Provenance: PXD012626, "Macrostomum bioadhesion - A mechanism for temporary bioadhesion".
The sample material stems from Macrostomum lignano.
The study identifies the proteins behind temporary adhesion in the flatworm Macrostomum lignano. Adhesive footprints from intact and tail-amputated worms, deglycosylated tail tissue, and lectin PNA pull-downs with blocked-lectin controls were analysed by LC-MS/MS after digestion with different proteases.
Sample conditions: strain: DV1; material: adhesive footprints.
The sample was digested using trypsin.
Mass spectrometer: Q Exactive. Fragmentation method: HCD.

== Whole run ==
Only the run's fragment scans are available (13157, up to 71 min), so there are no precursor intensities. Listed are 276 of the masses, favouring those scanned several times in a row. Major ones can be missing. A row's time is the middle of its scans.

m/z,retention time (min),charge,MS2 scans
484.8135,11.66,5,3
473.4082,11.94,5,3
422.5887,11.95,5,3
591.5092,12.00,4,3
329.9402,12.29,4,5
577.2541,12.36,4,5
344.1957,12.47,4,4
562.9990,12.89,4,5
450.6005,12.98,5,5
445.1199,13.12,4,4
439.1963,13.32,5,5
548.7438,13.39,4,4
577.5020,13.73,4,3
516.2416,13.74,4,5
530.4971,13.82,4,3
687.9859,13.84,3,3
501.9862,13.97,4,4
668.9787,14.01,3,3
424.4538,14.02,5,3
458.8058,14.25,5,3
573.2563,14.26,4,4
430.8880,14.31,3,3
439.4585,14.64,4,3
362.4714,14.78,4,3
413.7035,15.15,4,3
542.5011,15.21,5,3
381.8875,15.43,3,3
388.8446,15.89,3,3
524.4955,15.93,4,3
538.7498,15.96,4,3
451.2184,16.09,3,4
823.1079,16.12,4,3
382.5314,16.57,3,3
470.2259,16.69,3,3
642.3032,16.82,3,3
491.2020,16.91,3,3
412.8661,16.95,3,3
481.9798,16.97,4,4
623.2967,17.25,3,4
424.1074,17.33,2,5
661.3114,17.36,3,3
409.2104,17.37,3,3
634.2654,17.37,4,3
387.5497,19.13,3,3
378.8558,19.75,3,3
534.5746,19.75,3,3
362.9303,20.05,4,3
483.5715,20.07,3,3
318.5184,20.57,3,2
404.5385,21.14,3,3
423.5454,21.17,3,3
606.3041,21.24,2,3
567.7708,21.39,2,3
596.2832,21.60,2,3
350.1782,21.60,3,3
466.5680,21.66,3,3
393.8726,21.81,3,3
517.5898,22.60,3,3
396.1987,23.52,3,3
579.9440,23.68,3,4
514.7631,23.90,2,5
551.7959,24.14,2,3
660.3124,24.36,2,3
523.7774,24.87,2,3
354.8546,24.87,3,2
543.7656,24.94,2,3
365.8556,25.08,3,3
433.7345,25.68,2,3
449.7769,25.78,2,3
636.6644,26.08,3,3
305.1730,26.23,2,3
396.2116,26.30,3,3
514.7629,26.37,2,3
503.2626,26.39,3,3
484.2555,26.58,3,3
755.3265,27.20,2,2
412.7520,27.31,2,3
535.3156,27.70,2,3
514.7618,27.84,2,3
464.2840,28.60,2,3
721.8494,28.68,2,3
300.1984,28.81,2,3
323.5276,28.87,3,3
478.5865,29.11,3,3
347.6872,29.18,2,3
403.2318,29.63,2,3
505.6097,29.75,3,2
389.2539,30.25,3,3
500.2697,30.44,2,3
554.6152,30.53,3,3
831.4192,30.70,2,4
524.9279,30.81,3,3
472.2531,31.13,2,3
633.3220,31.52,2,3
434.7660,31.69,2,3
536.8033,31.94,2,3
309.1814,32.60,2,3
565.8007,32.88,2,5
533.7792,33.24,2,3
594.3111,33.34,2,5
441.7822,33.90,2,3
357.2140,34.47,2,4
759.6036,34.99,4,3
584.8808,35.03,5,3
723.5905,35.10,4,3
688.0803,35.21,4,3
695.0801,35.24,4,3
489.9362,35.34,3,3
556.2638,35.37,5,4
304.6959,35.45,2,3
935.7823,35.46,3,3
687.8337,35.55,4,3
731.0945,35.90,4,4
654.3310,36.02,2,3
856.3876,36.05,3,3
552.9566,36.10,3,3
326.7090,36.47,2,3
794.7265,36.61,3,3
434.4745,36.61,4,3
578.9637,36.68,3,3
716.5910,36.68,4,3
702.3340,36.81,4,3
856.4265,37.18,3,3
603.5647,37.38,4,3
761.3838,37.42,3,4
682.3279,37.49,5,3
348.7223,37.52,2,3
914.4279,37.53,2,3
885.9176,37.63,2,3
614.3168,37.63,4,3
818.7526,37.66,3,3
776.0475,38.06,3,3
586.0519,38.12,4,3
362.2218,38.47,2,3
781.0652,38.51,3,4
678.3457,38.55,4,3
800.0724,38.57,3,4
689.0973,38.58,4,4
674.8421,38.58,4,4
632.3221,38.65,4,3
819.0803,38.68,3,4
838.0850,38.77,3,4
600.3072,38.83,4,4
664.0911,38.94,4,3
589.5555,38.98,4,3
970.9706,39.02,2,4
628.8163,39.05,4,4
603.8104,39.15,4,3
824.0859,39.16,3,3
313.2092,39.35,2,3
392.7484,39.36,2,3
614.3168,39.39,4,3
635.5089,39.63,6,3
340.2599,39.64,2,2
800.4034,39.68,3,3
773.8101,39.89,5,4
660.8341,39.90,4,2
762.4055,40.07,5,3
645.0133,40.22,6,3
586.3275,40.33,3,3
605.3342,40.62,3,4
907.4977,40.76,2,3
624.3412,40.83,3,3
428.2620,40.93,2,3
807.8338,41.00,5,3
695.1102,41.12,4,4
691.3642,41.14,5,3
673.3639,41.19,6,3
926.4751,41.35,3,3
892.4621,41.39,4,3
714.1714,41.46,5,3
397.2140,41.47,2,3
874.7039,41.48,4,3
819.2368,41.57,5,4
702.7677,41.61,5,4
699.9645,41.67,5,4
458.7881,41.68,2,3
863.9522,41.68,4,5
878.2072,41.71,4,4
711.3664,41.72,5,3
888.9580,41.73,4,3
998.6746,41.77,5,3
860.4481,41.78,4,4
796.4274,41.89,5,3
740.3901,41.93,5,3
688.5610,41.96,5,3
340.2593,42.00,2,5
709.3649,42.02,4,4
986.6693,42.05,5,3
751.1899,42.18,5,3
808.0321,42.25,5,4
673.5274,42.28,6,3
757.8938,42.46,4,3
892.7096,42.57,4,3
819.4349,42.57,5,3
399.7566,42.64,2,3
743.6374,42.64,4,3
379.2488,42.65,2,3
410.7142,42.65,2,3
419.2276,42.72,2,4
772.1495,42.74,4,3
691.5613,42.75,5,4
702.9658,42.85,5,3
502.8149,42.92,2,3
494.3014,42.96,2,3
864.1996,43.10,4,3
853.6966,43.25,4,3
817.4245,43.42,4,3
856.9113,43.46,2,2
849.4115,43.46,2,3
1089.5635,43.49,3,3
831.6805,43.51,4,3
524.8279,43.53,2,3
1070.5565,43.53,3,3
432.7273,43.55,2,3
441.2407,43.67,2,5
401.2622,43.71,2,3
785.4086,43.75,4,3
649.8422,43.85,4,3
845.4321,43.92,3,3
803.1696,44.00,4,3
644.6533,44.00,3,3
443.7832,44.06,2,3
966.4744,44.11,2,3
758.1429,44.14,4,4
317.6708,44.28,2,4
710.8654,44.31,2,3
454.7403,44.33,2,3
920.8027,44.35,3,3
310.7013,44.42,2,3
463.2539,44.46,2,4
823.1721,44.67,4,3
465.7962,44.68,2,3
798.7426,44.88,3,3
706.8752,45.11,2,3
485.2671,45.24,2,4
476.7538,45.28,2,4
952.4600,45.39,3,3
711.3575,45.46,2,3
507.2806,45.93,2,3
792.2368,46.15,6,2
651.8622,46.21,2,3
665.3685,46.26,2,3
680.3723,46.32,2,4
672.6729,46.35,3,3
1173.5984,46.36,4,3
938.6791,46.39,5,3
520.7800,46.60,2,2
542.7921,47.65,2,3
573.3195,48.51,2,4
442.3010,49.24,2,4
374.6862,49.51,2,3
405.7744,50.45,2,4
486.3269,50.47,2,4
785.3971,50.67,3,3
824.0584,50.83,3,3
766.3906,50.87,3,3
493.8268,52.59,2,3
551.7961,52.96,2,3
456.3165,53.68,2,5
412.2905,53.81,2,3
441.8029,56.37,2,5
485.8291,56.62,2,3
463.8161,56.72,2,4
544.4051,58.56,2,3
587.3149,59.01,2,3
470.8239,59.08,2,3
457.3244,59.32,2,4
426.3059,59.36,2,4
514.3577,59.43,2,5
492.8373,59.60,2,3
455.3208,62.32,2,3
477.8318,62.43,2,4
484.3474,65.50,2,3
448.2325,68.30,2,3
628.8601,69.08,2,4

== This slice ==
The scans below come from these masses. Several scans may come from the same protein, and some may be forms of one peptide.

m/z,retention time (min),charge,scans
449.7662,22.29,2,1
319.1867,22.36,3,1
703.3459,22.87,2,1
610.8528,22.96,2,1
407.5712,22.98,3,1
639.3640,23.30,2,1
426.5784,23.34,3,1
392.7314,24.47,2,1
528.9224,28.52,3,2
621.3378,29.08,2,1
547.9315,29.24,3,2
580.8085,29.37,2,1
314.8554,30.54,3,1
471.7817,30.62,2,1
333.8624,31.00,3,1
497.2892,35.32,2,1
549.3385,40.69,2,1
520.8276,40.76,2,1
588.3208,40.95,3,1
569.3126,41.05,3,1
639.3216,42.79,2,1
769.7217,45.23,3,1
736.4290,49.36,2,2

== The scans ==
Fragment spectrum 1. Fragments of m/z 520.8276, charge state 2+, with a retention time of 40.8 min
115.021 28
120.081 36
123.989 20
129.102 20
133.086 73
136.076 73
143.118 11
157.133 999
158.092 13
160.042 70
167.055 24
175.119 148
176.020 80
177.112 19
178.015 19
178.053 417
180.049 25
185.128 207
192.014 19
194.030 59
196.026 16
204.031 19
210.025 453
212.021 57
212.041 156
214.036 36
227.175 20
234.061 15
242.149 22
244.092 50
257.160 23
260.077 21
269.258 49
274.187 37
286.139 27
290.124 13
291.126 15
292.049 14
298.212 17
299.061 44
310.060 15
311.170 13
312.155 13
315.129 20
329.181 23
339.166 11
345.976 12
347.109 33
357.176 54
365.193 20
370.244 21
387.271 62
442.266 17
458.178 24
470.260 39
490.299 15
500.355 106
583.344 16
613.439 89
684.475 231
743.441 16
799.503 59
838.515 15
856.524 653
Fragment annotation: 175.12: y1 +R, 274.19: y2 +V, 387.27: y3 +L, 500.36: y4 +L, 613.44: y5 +L, 684.48: y6 +A, 799.50: y7 +D, 856.52: y8 +G, 185.13: b2 +AI, 242.15: b3 +G, 357.18: b4 +D, 158.09: y1-17, 257.16: y2-17, 370.24: y3-17, 838.52: y8-18, 339.17: b4-18, 157.13: a2, 329.18: a4, 227.18: internal LL, 244.09: internal GDA, 286.14: internal IGD, 298.21: internal ALL
Suggested sequence: AIGDALLLVR, probability 99%

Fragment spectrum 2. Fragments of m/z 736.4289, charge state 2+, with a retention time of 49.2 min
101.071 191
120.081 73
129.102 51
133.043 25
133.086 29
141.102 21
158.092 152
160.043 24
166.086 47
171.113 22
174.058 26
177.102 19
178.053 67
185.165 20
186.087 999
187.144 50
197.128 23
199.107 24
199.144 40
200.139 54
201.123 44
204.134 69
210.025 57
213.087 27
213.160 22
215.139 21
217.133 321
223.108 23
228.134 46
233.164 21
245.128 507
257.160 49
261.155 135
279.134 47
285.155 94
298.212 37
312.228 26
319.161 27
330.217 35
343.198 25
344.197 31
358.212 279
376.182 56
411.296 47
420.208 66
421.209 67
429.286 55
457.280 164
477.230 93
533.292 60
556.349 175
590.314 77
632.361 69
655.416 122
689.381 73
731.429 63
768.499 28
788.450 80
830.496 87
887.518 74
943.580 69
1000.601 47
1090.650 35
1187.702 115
Fragment annotation: no assignments
Suggested sequence: no confident match

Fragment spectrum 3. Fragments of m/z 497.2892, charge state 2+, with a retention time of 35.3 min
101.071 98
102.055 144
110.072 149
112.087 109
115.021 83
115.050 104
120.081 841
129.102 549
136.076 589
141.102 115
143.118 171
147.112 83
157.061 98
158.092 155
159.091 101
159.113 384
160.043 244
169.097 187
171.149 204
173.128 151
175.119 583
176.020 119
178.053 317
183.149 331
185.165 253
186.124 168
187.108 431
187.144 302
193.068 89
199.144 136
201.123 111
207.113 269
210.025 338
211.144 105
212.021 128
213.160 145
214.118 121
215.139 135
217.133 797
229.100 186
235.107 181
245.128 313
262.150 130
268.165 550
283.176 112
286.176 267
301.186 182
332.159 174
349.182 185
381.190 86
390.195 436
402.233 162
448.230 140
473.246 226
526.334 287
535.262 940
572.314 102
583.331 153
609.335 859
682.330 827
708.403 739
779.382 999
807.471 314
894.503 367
Fragment annotation: 175.12: y1 +R, 262.15: y2 +S, 349.18: y3 +S, 609.34: y5 +LF, 708.40: y6 +V, 807.47: y7 +V, 894.50: y8 +S, 187.11: b2 +VS, 286.18: b3 +V, 158.09: y1-17, 245.13: y2-17, 332.16: y3-17, 169.10: b2-18, 268.17: b3-18, 159.11: a2, 112.09: immonium R-17, 120.08: immonium F
Suggested sequence: VSVVLFSSR, probability 98%

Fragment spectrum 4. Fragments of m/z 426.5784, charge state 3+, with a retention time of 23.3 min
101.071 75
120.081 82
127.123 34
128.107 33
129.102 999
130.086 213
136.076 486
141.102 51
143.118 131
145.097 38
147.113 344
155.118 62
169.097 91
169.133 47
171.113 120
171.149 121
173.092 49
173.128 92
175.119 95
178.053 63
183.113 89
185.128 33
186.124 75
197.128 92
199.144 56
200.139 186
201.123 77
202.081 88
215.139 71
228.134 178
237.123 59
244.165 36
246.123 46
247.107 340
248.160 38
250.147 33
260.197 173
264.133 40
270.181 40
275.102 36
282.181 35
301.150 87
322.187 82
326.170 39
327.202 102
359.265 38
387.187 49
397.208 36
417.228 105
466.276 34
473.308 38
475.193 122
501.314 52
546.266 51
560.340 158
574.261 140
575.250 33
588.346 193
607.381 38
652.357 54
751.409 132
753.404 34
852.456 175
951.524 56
Fragment annotation: 147.11: y1 +K, 244.17: y2 +P, 501.31: y4 +TR, 588.35: y5 +S, 751.41: y6 +Y, 852.46: y7 +T, 951.52: y8 +V, 228.13: b2 +[Carbamidomethyl]-VA, 327.20: b3 +V, 130.09: y1-17, 129.10: a1, 200.14: a2, 143.12: internal AV-28, 171.11: internal AV, 171.15: internal VV-28, 173.13: internal VT-28, 183.11: internal VT-18, 199.14: internal VV, 201.12: internal VT, 270.18: internal AVV, 136.08: immonium Y
Suggested sequence: [Carbamidomethyl]-VAVVTYSTRPK, probability 65%; else something unlisted, probability 35%

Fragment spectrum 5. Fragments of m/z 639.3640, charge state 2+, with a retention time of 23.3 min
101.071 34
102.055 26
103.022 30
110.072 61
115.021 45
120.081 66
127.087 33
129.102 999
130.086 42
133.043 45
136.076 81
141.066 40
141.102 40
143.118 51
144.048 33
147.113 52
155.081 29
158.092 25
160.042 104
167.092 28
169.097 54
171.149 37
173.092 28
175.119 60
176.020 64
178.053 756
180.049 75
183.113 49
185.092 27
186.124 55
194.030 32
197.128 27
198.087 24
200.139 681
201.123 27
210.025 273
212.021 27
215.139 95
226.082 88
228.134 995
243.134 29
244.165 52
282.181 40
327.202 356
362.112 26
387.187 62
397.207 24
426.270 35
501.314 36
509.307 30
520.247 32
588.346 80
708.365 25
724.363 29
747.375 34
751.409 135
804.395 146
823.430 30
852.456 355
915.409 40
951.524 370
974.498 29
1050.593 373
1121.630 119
Fragment annotation: 147.11: y1 +K, 244.17: y2 +P, 501.31: y4 +TR, 588.35: y5 +S, 751.41: y6 +Y, 852.46: y7 +T, 951.52: y8 +V, 1050.59: y9 +V, 1121.63: y10 +A, 228.13: b2 +[Carbamidomethyl]-VA, 327.20: b3 +V, 426.27: b4 +V, 130.09: y1-17, 509.31: b5-18, 129.10: a1, 200.14: a2, 183.11: internal VT-18, 201.12: internal VT, 136.08: immonium Y
Suggested sequence: [Carbamidomethyl]-VAVVTYSTRPK, probability 80%; else something unlisted, probability 20%

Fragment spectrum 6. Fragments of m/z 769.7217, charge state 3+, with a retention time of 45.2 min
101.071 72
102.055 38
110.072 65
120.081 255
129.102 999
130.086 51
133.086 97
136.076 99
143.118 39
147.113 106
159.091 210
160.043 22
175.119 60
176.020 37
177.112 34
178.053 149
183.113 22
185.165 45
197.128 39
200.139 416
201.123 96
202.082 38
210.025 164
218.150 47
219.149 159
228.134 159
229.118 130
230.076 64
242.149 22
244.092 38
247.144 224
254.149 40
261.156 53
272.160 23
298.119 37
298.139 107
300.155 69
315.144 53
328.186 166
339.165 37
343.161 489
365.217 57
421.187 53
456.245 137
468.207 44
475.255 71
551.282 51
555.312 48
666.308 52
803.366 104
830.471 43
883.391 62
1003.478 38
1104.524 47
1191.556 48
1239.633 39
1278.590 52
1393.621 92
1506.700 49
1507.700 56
Fragment annotation: 147.11: y1 +K, 218.15: y2 +A, 365.22: y3 +F, 183.11: y3^2, 551.28: y5 +AD, 666.31: y6 +D, 803.37: y7 +H, 1003.48: y9 +SI, 1104.52: y10 +T, 1191.56: y11 +S, 1278.59: y12 +S, 1393.62: y13 +D, 1506.70: y14 +L, 228.13: b2 +[Carbamidomethyl]-VA, 343.16: b3 +D, 456.25: b4 +L, 555.31: b5 +V, 130.09: y1-17, 201.12: y2-17, 129.10: a1, 200.14: a2, 219.15: internal VF-28, 229.12: internal DL, 247.14: internal VF, 300.16: internal ADL, 328.19: internal DLV, 475.26: internal DLVF, 110.07: immonium H, 120.08: immonium F, 1507.70: y14 iso1
Suggested sequence: [Carbamidomethyl]-VADLVFVLDSSTSIHDADFAK, probability 75%; else something unlisted, probability 25%

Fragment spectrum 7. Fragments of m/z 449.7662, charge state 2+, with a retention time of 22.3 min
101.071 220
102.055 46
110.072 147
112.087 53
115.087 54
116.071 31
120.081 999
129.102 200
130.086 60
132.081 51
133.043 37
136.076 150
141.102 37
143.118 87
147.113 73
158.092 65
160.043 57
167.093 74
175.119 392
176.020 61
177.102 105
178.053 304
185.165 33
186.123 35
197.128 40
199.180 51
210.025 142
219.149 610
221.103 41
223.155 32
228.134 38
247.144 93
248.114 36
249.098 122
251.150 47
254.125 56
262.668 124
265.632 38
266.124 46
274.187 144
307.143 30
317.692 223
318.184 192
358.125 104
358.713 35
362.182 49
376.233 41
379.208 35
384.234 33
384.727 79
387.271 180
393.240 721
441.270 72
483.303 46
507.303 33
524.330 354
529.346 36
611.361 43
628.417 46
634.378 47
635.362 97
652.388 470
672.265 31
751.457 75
Fragment annotation: 175.12: y1 +R, 274.19: y2 +V, 387.27: y3 +I, 524.33: y4 +H, 262.67: y4^2, 652.39: y5 +Q, 751.46: y6 +V, 376.23: y6^2, 247.14: b2 +FV, 158.09: y1-17, 507.30: y4-17, 635.36: y5-17, 318.18: y5-17^2, 219.15: a2, 223.16: internal HI-28, 228.13: internal VQ, 251.15: internal HI, 266.12: internal QH, 379.21: internal QHI, 101.07: immonium Q, 110.07: immonium H, 112.09: immonium R-17, 120.08: immonium F
Suggested sequence: FVQHIVR, probability 99%

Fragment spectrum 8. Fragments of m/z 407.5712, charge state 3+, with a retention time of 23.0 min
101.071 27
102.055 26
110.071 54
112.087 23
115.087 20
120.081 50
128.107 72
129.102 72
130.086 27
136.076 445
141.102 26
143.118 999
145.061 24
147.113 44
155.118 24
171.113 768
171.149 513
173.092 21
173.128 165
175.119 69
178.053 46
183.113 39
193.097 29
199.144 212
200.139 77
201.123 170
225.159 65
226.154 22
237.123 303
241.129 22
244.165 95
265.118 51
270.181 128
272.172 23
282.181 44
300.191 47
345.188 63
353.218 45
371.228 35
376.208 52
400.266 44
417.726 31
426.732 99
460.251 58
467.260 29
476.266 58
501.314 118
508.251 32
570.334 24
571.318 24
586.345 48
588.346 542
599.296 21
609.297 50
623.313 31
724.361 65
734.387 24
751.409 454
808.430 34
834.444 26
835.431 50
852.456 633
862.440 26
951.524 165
Fragment annotation: 147.11: y1 +K, 244.17: y2 +P, 400.27: y3 +R, 501.31: y4 +T, 588.35: y5 +S, 751.41: y6 +Y, 376.21: y6^2, 852.46: y7 +T, 426.73: y7^2, 951.52: y8 +V, 476.27: y8^2, 171.11: b2 +VA, 270.18: b3 +V, 129.10: y1-18, 130.09: y1-17, 226.15: y2-18, 570.33: y5-18, 571.32: y5-17, 734.39: y6-17, 834.44: y7-18, 835.43: y7-17, 417.73: y7-18^2, 467.26: y8-18^2, 143.12: a2, 171.15: internal VV-28, 173.13: internal VT-28, 183.11: internal VT-18, 199.14: internal VV, 201.12: internal VT, 237.12: internal TY-28, 265.12: internal TY, 282.18: internal VVT-18, 300.19: internal VVT, 345.19: internal STR, 371.23: internal AVVT, 508.25: internal YSTR, 112.09: immonium R-17, 136.08: immonium Y
Suggested sequence: VAVVTYSTRPK, probability 99%

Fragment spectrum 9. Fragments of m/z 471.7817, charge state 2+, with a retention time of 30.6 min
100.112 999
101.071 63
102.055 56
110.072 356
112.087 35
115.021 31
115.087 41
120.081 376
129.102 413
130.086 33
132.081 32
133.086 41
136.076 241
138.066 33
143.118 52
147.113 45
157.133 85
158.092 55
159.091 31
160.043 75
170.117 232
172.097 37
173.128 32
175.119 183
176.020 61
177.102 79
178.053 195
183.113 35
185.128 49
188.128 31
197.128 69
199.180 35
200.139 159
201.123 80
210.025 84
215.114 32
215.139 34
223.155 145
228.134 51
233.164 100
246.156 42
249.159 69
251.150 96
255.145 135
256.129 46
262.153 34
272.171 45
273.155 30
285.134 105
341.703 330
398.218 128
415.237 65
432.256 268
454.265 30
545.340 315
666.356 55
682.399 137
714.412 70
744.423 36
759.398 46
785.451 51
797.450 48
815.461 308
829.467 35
Fragment annotation: 175.12: y1 +R, 432.26: y4 +TVG, 545.34: y5 +I, 682.40: y6 +H, 341.70: y6^2, 829.47: y7 +F, 415.24: y7^2, 398.22: b3 +IFH, 158.09: y1-17, 215.11: y2-17, 233.16: a2, 110.07: immonium H, 112.09: immonium R-17, 120.08: immonium F
Suggested sequence: IFHITVGR, probability 90%

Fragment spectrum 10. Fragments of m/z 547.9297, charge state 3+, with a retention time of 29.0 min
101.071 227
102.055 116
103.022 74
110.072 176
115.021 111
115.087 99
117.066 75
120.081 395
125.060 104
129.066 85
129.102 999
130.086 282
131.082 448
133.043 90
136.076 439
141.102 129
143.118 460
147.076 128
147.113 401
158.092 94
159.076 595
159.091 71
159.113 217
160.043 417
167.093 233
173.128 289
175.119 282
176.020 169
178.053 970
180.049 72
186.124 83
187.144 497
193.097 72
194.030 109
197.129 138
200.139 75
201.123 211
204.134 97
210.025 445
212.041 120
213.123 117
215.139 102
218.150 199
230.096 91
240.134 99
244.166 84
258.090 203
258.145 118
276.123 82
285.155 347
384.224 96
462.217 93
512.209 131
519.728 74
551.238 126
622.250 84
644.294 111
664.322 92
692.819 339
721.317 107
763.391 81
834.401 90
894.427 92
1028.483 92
Fragment annotation: 147.11: y1 +K, 218.15: y2 +A, 462.22: y4 +DE, 622.25: y5 +C[Carbamidomethyl], 721.32: y6 +V, 834.40: y7 +I, 1028.48: y8 +H[Carbamidomethyl], 644.29: y10^2 +C[Carbamidomethyl]V, 692.82: y11^2 +P, 159.08: b2 +SA, 258.15: b3 +V, 129.10: y1-18, 130.09: y1-17, 200.14: y2-18, 201.12: y2-17, 240.13: b3-18, 131.08: a2, 551.24: internal PC[Carbamidomethyl]VH[Carbamidomethyl], 664.32: internal PC[Carbamidomethyl]VH[Carbamidomethyl]I, 763.39: internal PC[Carbamidomethyl]VH[Carbamidomethyl]IV, 102.06: immonium E, 110.07: immonium H, 133.04: immonium C(cam)
Suggested sequence: SAVPC[Carbamidomethyl]VH[Carbamidomethyl]IVC[Carbamidomethyl]DEAK, probability 90%

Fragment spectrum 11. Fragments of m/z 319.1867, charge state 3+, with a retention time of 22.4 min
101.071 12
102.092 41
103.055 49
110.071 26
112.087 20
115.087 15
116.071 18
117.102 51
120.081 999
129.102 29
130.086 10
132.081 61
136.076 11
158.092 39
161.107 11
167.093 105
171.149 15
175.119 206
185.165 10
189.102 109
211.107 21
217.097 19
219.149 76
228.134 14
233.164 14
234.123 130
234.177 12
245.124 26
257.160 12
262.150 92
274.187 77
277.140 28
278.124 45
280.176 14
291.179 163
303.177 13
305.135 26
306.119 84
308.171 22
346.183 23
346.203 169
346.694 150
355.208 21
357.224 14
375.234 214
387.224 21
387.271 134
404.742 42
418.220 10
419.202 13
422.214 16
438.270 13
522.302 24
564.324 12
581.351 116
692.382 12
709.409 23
Against scan 7, the neutral mass is about 57.02 Da heavier. Recurring here: scan 7's y1, y2 and y3. Moved by the same mass, divided by the ion's charge: that scan's y4 to 581.35, y4^2 to 291.18, y5 to 709.41, y6^2 to 404.74.
Fragment annotation: 175.12: y1 +R, 274.19: y2 +V, 387.27: y3 +I, 581.35: y4 +H[Carbamidomethyl], 291.18: y4^2, 709.41: y5 +Q, 355.21: y5^2, 404.74: y6^2 +V, 158.09: y1-17, 257.16: y2-17, 564.32: y4-17, 692.38: y5-17, 346.69: y5-17^2, 219.15: a2, 228.13: internal VQ, 280.18: internal H[Carbamidomethyl]I-28, 308.17: internal H[Carbamidomethyl]I, 422.21: internal VQH[Carbamidomethyl], 101.07: immonium Q, 110.07: immonium H, 112.09: immonium R-17, 120.08: immonium F
Suggested sequence: FVQH[Carbamidomethyl]IVR, probability 90%

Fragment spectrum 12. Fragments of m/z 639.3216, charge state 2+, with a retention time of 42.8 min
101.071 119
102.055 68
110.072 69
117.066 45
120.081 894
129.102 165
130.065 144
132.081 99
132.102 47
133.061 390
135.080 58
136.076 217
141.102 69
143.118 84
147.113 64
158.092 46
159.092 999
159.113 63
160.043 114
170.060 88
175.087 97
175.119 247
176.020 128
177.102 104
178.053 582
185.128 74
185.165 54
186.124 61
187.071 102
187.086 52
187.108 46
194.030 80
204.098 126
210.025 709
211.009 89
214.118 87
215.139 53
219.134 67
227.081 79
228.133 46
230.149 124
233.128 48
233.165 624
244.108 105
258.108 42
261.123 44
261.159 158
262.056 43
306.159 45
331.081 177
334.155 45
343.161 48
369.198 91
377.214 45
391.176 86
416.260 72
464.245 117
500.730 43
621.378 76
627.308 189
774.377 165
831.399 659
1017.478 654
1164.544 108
Fragment annotation: 175.12: y1 +R, 377.21: y3 +TT, 464.25: y4 +S, 627.31: y5 +Y, 774.38: y6 +F, 831.40: y7 +G, 1017.48: y8 +W, 1164.54: y9 +F, 261.16: b2 +IF, 158.09: y1-17, 500.73: y8-17^2, 233.17: a2, 244.11: internal WG, 306.16: internal FW-28, 334.16: internal FW, 391.18: internal FWG, 120.08: immonium F, 136.08: immonium Y, 159.09: immonium W
Suggested sequence: IFWGFYSTTR, probability 99%

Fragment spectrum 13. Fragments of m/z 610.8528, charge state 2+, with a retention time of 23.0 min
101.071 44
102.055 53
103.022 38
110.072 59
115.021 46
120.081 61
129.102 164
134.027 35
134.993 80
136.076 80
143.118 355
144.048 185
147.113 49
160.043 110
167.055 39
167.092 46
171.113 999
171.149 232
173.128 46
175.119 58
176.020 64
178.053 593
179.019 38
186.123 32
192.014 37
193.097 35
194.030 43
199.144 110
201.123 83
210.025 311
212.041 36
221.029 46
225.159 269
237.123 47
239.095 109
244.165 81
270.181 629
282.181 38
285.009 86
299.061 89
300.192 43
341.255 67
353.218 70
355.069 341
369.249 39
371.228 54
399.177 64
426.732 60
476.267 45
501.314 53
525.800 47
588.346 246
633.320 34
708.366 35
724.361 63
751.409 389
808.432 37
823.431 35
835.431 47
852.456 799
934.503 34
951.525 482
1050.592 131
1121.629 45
The same neutral mass as scan 8, at another charge and at about the same time. Shared peaks include scan 8's y2, y4, y5, y6, y7, y7^2, y8 and y8^2.
Fragment annotation: 147.11: y1 +K, 244.17: y2 +P, 501.31: y4 +TR, 588.35: y5 +S, 751.41: y6 +Y, 852.46: y7 +T, 426.73: y7^2, 951.53: y8 +V, 476.27: y8^2, 1050.59: y9 +V, 525.80: y9^2, 1121.63: y10 +A, 171.11: b2 +VA, 270.18: b3 +V, 369.25: b4 +V, 129.10: y1-18, 835.43: y7-17, 934.50: y8-17, 143.12: a2, 341.26: a4, 171.15: internal VV-28, 173.13: internal VT-28, 199.14: internal VV, 201.12: internal VT, 282.18: internal VVT-18, 300.19: internal VVT, 371.23: internal AVVT, 136.08: immonium Y
Suggested sequence: VAVVTYSTRPK, probability 99%

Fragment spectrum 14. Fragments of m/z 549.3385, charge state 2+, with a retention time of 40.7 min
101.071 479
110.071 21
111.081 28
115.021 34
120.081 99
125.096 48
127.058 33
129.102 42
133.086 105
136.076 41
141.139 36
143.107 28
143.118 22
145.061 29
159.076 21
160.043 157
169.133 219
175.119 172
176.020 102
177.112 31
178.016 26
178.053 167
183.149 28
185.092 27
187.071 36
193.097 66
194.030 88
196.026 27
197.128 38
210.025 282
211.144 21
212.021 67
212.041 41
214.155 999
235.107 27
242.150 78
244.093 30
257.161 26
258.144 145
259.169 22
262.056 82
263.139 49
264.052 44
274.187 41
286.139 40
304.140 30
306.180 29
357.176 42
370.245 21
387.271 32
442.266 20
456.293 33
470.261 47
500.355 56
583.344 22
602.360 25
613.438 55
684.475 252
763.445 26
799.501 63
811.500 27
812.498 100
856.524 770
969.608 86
Against scan 1, this peptide measures about 57.02 Da heavier. Recurring here: scan 1's y1, y2, y3, y4, y5, y6, y7 and y8. Moved by the same mass: that scan's b2 to 242.15.
Fragment annotation: 175.12: y1 +R, 274.19: y2 +V, 387.27: y3 +L, 500.36: y4 +L, 613.44: y5 +L, 684.48: y6 +A, 799.50: y7 +D, 856.52: y8 +G, 969.61: y9 +I, 242.15: b2 +[Carbamidomethyl]-AI, 257.16: y2-17, 370.25: y3-17, 101.07: a1, 214.16: a2, 159.08: internal DA-28, 187.07: internal DA, 244.09: internal GDA, 286.14: internal IGD, 357.18: internal IGDA
Suggested sequence: [Carbamidomethyl]-AIGDALLLVR, probability 85%; else something unlisted, probability 15%

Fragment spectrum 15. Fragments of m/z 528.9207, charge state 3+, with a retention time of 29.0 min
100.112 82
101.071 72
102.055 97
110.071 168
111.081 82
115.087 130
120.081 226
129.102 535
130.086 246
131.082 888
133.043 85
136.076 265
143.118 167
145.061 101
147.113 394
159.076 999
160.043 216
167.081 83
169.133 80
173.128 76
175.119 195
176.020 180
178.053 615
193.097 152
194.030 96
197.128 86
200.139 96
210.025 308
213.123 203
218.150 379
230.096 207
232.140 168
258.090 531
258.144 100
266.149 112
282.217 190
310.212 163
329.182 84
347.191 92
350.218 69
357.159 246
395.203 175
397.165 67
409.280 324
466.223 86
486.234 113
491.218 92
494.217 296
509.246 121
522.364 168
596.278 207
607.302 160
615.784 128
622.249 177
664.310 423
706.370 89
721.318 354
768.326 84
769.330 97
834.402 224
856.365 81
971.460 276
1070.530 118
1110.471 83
Compared with scan 10, this peptide measures about 57.03 Da lighter. The peaks in common include scan 10's b2, b3, y1, y2, y5, y6 and y7. Shifted by that mass, divided by the ion's charge: that scan's y8 to 971.46, y10^2 to 615.78, y11^2 to 664.31.
Fragment annotation: 147.11: y1 +K, 218.15: y2 +A, 347.19: y3 +E, 622.25: y5 +C[Carbamidomethyl]D, 721.32: y6 +V, 834.40: y7 +I, 971.46: y8 +H, 486.23: y8^2, 1070.53: y9 +V, 615.78: y10^2 +C[Carbamidomethyl], 664.31: y11^2 +P, 159.08: b2 +SA, 258.14: b3 +V, 129.10: y1-18, 130.09: y1-17, 200.14: y2-18, 329.18: y3-18, 131.08: a2, 169.13: internal VP-28, 197.13: internal VP, 230.10: internal PC[Carbamidomethyl]-28, 258.09: internal PC[Carbamidomethyl], 350.22: internal VHI, 357.16: internal VPC[Carbamidomethyl], 397.17: internal C[Carbamidomethyl]VH, 494.22: internal PC[Carbamidomethyl]VH, 607.30: internal PC[Carbamidomethyl]VHI, 706.37: internal PC[Carbamidomethyl]VHIV, 102.06: immonium E, 110.07: immonium H, 133.04: immonium C(cam)
Suggested sequence: SAVPC[Carbamidomethyl]VHIVC[Carbamidomethyl]DEAK, probability 99%

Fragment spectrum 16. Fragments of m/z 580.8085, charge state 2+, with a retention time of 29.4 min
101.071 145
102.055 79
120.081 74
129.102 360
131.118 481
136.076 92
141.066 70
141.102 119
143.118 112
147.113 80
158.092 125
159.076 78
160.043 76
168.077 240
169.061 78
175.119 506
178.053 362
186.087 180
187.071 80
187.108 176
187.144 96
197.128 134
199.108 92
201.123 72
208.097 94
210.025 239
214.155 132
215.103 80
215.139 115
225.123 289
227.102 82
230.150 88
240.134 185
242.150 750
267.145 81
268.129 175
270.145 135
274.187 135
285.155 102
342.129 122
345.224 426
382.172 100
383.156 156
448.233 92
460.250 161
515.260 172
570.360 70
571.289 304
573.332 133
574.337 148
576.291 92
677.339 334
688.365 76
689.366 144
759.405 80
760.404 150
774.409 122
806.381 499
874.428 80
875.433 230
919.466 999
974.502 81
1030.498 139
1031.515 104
Fragment annotation: 175.12: y1 +R, 448.23: y3 +C[Carbamidomethyl]L, 576.29: y4 +Q, 677.34: y5 +T, 806.38: y6 +E, 919.47: y7 +I, 242.15: b2 +IQ, 158.09: y1-17, 1030.50: y8-17, 515.26: y8-18^2, 225.12: b2-17, 214.16: a2, 101.07: immonium Q, 102.06: immonium E
Suggested sequence: IQIETQC[Carbamidomethyl]LR, probability 99%

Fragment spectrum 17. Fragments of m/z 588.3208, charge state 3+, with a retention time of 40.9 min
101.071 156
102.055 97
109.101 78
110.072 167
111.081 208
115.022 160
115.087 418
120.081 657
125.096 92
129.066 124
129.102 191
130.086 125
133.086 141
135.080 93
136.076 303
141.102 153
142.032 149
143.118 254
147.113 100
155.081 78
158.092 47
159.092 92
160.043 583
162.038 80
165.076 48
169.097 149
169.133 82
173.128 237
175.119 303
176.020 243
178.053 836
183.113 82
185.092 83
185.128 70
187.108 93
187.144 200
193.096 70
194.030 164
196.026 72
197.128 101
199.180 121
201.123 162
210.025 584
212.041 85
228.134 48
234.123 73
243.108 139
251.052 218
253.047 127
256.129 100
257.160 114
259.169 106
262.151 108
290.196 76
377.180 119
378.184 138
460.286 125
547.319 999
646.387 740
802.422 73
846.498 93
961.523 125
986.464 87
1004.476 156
Fragment annotation: 175.12: y1 +R, 460.29: y4 +SVV, 547.32: y5 +S, 646.39: y6 +V, 846.50: y8 +SI, 961.52: y9 +D, 129.07: b2 +AG, 243.11: b3 +N, 802.42: b7, 1004.48: b9 +DS, 158.09: y1-17, 257.16: y2-17, 986.46: b9-18, 101.07: a2, 120.08: immonium F
Suggested sequence: AGNFNK[Carbamidomethyl]LDSIVSSVVR, probability 40%; else something unlisted, probability 60%

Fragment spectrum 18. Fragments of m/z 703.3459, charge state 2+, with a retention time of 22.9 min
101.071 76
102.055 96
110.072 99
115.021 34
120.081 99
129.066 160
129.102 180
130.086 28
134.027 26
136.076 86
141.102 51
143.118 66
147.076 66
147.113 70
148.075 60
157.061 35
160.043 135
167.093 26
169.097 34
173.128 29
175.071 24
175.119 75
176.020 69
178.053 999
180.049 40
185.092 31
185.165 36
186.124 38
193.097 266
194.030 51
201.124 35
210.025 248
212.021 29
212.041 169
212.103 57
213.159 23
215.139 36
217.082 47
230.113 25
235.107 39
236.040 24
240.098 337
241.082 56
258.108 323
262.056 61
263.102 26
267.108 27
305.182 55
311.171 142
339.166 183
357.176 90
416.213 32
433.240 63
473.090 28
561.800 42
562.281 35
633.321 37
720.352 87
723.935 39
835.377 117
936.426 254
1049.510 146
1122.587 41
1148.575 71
Fragment annotation: 147.11: y1 +K, 305.18: y3 +SA, 433.24: y4 +Q, 562.28: y5 +E, 633.32: y6 +A, 720.35: y7 +S, 835.38: y8 +D, 936.43: y9 +T, 1049.51: y10 +L, 1148.58: y11 +V, 258.11: b2 +EQ, 357.18: b3 +V, 129.10: y1-18, 130.09: y1-17, 201.12: y2-17, 416.21: y4-17, 240.10: b2-18, 241.08: b2-17, 339.17: b3-18, 102.06: a1, 230.11: a2, 101.07: immonium Q
Suggested sequence: EQVLTDSAEQSAK, probability 99%

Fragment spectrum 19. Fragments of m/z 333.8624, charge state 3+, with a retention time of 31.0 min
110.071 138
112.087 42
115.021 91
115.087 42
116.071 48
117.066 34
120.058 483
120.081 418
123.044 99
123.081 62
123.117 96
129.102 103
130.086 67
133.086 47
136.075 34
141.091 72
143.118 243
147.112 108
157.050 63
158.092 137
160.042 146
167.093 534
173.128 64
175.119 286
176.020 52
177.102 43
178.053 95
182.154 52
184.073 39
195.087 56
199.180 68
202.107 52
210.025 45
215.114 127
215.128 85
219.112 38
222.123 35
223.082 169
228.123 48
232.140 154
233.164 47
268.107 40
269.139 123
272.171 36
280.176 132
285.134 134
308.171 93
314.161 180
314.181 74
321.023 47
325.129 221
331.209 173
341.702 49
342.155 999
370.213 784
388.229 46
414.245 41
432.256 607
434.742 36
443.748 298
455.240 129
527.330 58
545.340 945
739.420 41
Compared with scan 9, this peptide measures about 57.02 Da heavier. Shared peaks include scan 9's y1, y4 and y5. Moved by the same mass, divided by the ion's charge: that scan's b3 to 455.24, y6 to 739.42, y6^2 to 370.21, y7^2 to 443.75.
Fragment annotation: 175.12: y1 +R, 232.14: y2 +G, 331.21: y3 +V, 432.26: y4 +T, 545.34: y5 +I, 739.42: y6 +H[Carbamidomethyl], 370.21: y6^2, 443.75: y7^2 +F, 455.24: b3 +IFH[Carbamidomethyl], 228.12: b3^2, 158.09: y1-17, 215.11: y2-17, 314.18: y3-17, 414.25: y4-18, 527.33: y5-18, 434.74: y7-18^2, 233.16: a2, 280.18: internal H[Carbamidomethyl]I-28, 308.17: internal H[Carbamidomethyl]I, 314.16: internal FH[Carbamidomethyl]-28, 342.16: internal FH[Carbamidomethyl], 110.07: immonium H, 112.09: immonium R-17, 120.08: immonium F
Suggested sequence: IFH[Carbamidomethyl]ITVGR, probability 90%

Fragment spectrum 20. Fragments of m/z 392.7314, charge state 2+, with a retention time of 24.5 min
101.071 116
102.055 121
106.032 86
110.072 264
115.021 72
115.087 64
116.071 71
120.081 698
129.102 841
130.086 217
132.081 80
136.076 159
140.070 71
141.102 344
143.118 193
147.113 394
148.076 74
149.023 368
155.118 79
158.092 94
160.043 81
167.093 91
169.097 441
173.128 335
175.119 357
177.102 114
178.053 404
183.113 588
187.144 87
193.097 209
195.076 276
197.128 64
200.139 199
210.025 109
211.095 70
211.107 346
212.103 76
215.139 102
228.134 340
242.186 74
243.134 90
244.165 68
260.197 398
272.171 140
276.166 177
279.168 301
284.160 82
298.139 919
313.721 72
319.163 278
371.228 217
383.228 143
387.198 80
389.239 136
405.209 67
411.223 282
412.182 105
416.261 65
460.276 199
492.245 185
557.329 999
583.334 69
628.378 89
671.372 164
Fragment annotation: 147.11: y1 +K, 260.20: y2 +L, 389.24: y3 +E, 460.28: y4 +A, 557.33: y5 +P, 279.17: y5^2, 671.37: y6 +N, 228.13: b2 +IN, 129.10: y1-18, 130.09: y1-17, 242.19: y2-18, 371.23: y3-18, 211.11: b2-17, 200.14: a2, 298.14: internal PAE, 411.22: internal PAEL, 412.18: internal NPAE, 102.06: immonium E
Suggested sequence: INPAELK, probability 99%

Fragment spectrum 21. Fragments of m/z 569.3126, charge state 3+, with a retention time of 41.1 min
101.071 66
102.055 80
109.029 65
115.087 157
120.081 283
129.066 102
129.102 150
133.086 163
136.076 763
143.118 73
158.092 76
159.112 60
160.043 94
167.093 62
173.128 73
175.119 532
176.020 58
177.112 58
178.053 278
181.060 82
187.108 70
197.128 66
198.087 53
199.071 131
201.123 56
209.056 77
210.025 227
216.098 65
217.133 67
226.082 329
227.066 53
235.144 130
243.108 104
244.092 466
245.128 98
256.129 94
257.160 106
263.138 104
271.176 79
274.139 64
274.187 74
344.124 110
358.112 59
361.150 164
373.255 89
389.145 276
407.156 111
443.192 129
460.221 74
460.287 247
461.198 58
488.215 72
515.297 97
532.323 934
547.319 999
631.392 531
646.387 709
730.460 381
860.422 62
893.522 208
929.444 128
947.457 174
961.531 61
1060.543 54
Fragment annotation: 175.12: y1 +R, 274.19: y2 +V, 373.26: y3 +V, 460.29: y4 +S, 547.32: y5 +S, 646.39: y6 +V, 961.53: y9 +DSI, 129.07: b2 +AG, 243.11: b3 +N, 860.42: b8, 947.46: b9 +S, 1060.54: b10 +I, 158.09: y1-17, 257.16: y2-17, 226.08: b3-17, 929.44: b9-18, 101.07: a2, 256.13: internal VSS-18, 274.14: internal VSS, 120.08: immonium F
Suggested sequence: AGNFNKLDSIVSSVVR, probability 99%

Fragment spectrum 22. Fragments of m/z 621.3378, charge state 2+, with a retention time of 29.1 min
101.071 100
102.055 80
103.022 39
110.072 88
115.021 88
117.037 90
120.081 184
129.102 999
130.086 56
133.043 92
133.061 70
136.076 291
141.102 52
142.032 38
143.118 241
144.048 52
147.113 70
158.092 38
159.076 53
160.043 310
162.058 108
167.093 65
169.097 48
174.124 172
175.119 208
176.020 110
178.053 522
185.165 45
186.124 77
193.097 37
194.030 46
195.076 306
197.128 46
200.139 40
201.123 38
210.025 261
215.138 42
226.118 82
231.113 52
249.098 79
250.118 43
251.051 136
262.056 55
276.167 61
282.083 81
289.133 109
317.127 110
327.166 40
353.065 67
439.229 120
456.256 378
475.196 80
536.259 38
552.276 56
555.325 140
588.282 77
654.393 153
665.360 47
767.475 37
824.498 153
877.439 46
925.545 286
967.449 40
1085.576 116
Fragment annotation: 175.12: y1 +R, 456.26: y4 +PPS, 555.33: y5 +V, 654.39: y6 +V, 767.48: y7 +L, 824.50: y8 +G, 925.55: y9 +T, 1085.58: y10 +C[Carbamidomethyl], 317.13: b2 +[Carbamidomethyl]-VC[Carbamidomethyl], 475.20: b4 +TG, 588.28: b5 +L, 158.09: y1-17, 439.23: y4-17, 129.10: a1, 289.13: a2, 133.04: immonium C(cam)
Suggested sequence: [Carbamidomethyl]-VC[Carbamidomethyl]TGLVVPPSR, probability 90%

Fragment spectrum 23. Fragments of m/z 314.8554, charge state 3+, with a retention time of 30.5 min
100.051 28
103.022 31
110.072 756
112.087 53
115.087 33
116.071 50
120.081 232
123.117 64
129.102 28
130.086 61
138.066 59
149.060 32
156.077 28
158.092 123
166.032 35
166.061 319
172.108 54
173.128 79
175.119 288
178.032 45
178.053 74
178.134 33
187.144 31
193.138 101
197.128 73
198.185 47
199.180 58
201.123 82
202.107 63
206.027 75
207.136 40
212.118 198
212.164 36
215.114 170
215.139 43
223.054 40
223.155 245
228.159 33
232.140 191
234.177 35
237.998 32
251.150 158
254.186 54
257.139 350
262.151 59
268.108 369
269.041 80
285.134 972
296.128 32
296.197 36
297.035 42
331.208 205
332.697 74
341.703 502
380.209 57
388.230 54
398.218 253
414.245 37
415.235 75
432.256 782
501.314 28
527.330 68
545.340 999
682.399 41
The same neutral mass as scan 9, at another charge and at about the same time. The peaks in common include that scan's b3, y1, y4, y5, y6, y6^2 and y7^2.
Fragment annotation: 175.12: y1 +R, 232.14: y2 +G, 331.21: y3 +V, 432.26: y4 +T, 545.34: y5 +I, 682.40: y6 +H, 341.70: y6^2, 415.24: y7^2 +F, 398.22: b3 +IFH, 158.09: y1-17, 215.11: y2-17, 414.25: y4-18, 527.33: y5-18, 332.70: y6-18^2, 380.21: b3-18, 173.13: internal TV-28, 187.14: internal IT-28, 197.13: internal IT-18, 201.12: internal TV, 215.14: internal IT, 223.16: internal HI-28, 251.15: internal HI, 257.14: internal FH-28, 285.13: internal FH, 110.07: immonium H, 112.09: immonium R-17, 120.08: immonium F
Suggested sequence: IFHITVGR, probability 99%

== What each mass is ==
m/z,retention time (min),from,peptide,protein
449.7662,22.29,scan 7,FVQHIVR,VWFA domain-containing protein (A0A1I8JFZ9)
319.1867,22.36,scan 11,FVQH[Carbamidomethyl]IVR,VWFA domain-containing protein (A0A1I8JFZ9)
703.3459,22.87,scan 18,EQVLTDSAEQSAK,VWFA domain-containing protein (A0A1I8JFZ9)
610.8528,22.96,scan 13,VAVVTYSTRPK,VWFA domain-containing protein (A0A1I8JFZ9)
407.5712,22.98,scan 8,VAVVTYSTRPK,VWFA domain-containing protein (A0A1I8JFZ9)
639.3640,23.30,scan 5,[Carbamidomethyl]-VAVVTYSTRPK (uncertain),"VWFA domain-containing protein (A0A1I8JFZ9), if the peptide is right"
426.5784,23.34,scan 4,[Carbamidomethyl]-VAVVTYSTRPK (uncertain),"VWFA domain-containing protein (A0A1I8JFZ9), if the peptide is right"
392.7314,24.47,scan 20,INPAELK,VWFA domain-containing protein (A0A1I8JFZ9)
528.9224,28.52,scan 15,SAVPC[Carbamidomethyl]VHIVC[Carbamidomethyl]DEAK,a variant or close relative of VWFA domain-containing protein (A0A1I8JFZ9)
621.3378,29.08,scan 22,[Carbamidomethyl]-VC[Carbamidomethyl]TGLVVPPSR,VWFA domain-containing protein (A0A1I8JFZ9)
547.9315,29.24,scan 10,SAVPC[Carbamidomethyl]VH[Carbamidomethyl]IVC[Carbamidomethyl]DEAK,a variant or close relative of VWFA domain-containing protein (A0A1I8JFZ9)
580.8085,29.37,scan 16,IQIETQC[Carbamidomethyl]LR,VWFA domain-containing protein (A0A1I8JFZ9)
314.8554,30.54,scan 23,IFHITVGR,VWFA domain-containing protein (A0A1I8JFZ9)
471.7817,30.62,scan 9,IFHITVGR,VWFA domain-containing protein (A0A1I8JFZ9)
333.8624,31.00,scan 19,IFH[Carbamidomethyl]ITVGR,VWFA domain-containing protein (A0A1I8JFZ9)
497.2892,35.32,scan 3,VSVVLFSSR,VWFA domain-containing protein (A0A1I8JFZ9)
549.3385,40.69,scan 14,[Carbamidomethyl]-AIGDALLLVR,VWFA domain-containing protein (A0A1I8JFZ9)
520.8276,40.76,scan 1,AIGDALLLVR,VWFA domain-containing protein (A0A1I8JFZ9)
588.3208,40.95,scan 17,AGNFNK[Carbamidomethyl]LDSIVSSVVR (only a guess),"VWFA domain-containing protein (A0A1I8JFZ9), if the peptide is right"
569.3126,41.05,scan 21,AGNFNKLDSIVSSVVR,VWFA domain-containing protein (A0A1I8JFZ9)
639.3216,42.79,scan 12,IFWGFYSTTR,VWFA domain-containing protein (A0A1I8JFZ9)
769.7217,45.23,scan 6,[Carbamidomethyl]-VADLVFVLDSSTSIHDADFAK (uncertain),"VWFA domain-containing protein (A0A1I8JFZ9), if the peptide is right"
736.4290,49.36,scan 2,not assigned,-

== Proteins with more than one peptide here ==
- Scans 1, 3, 7, 8, 9, 10, 11, 12, 13, 14, 15, 16, 18, 19, 20, 21, 22 and 23: 12 peptides of VWFA domain-containing protein (A0A1I8JFZ9) or of its close relatives. Scans 4, 5, 6 and 17 may belong here too.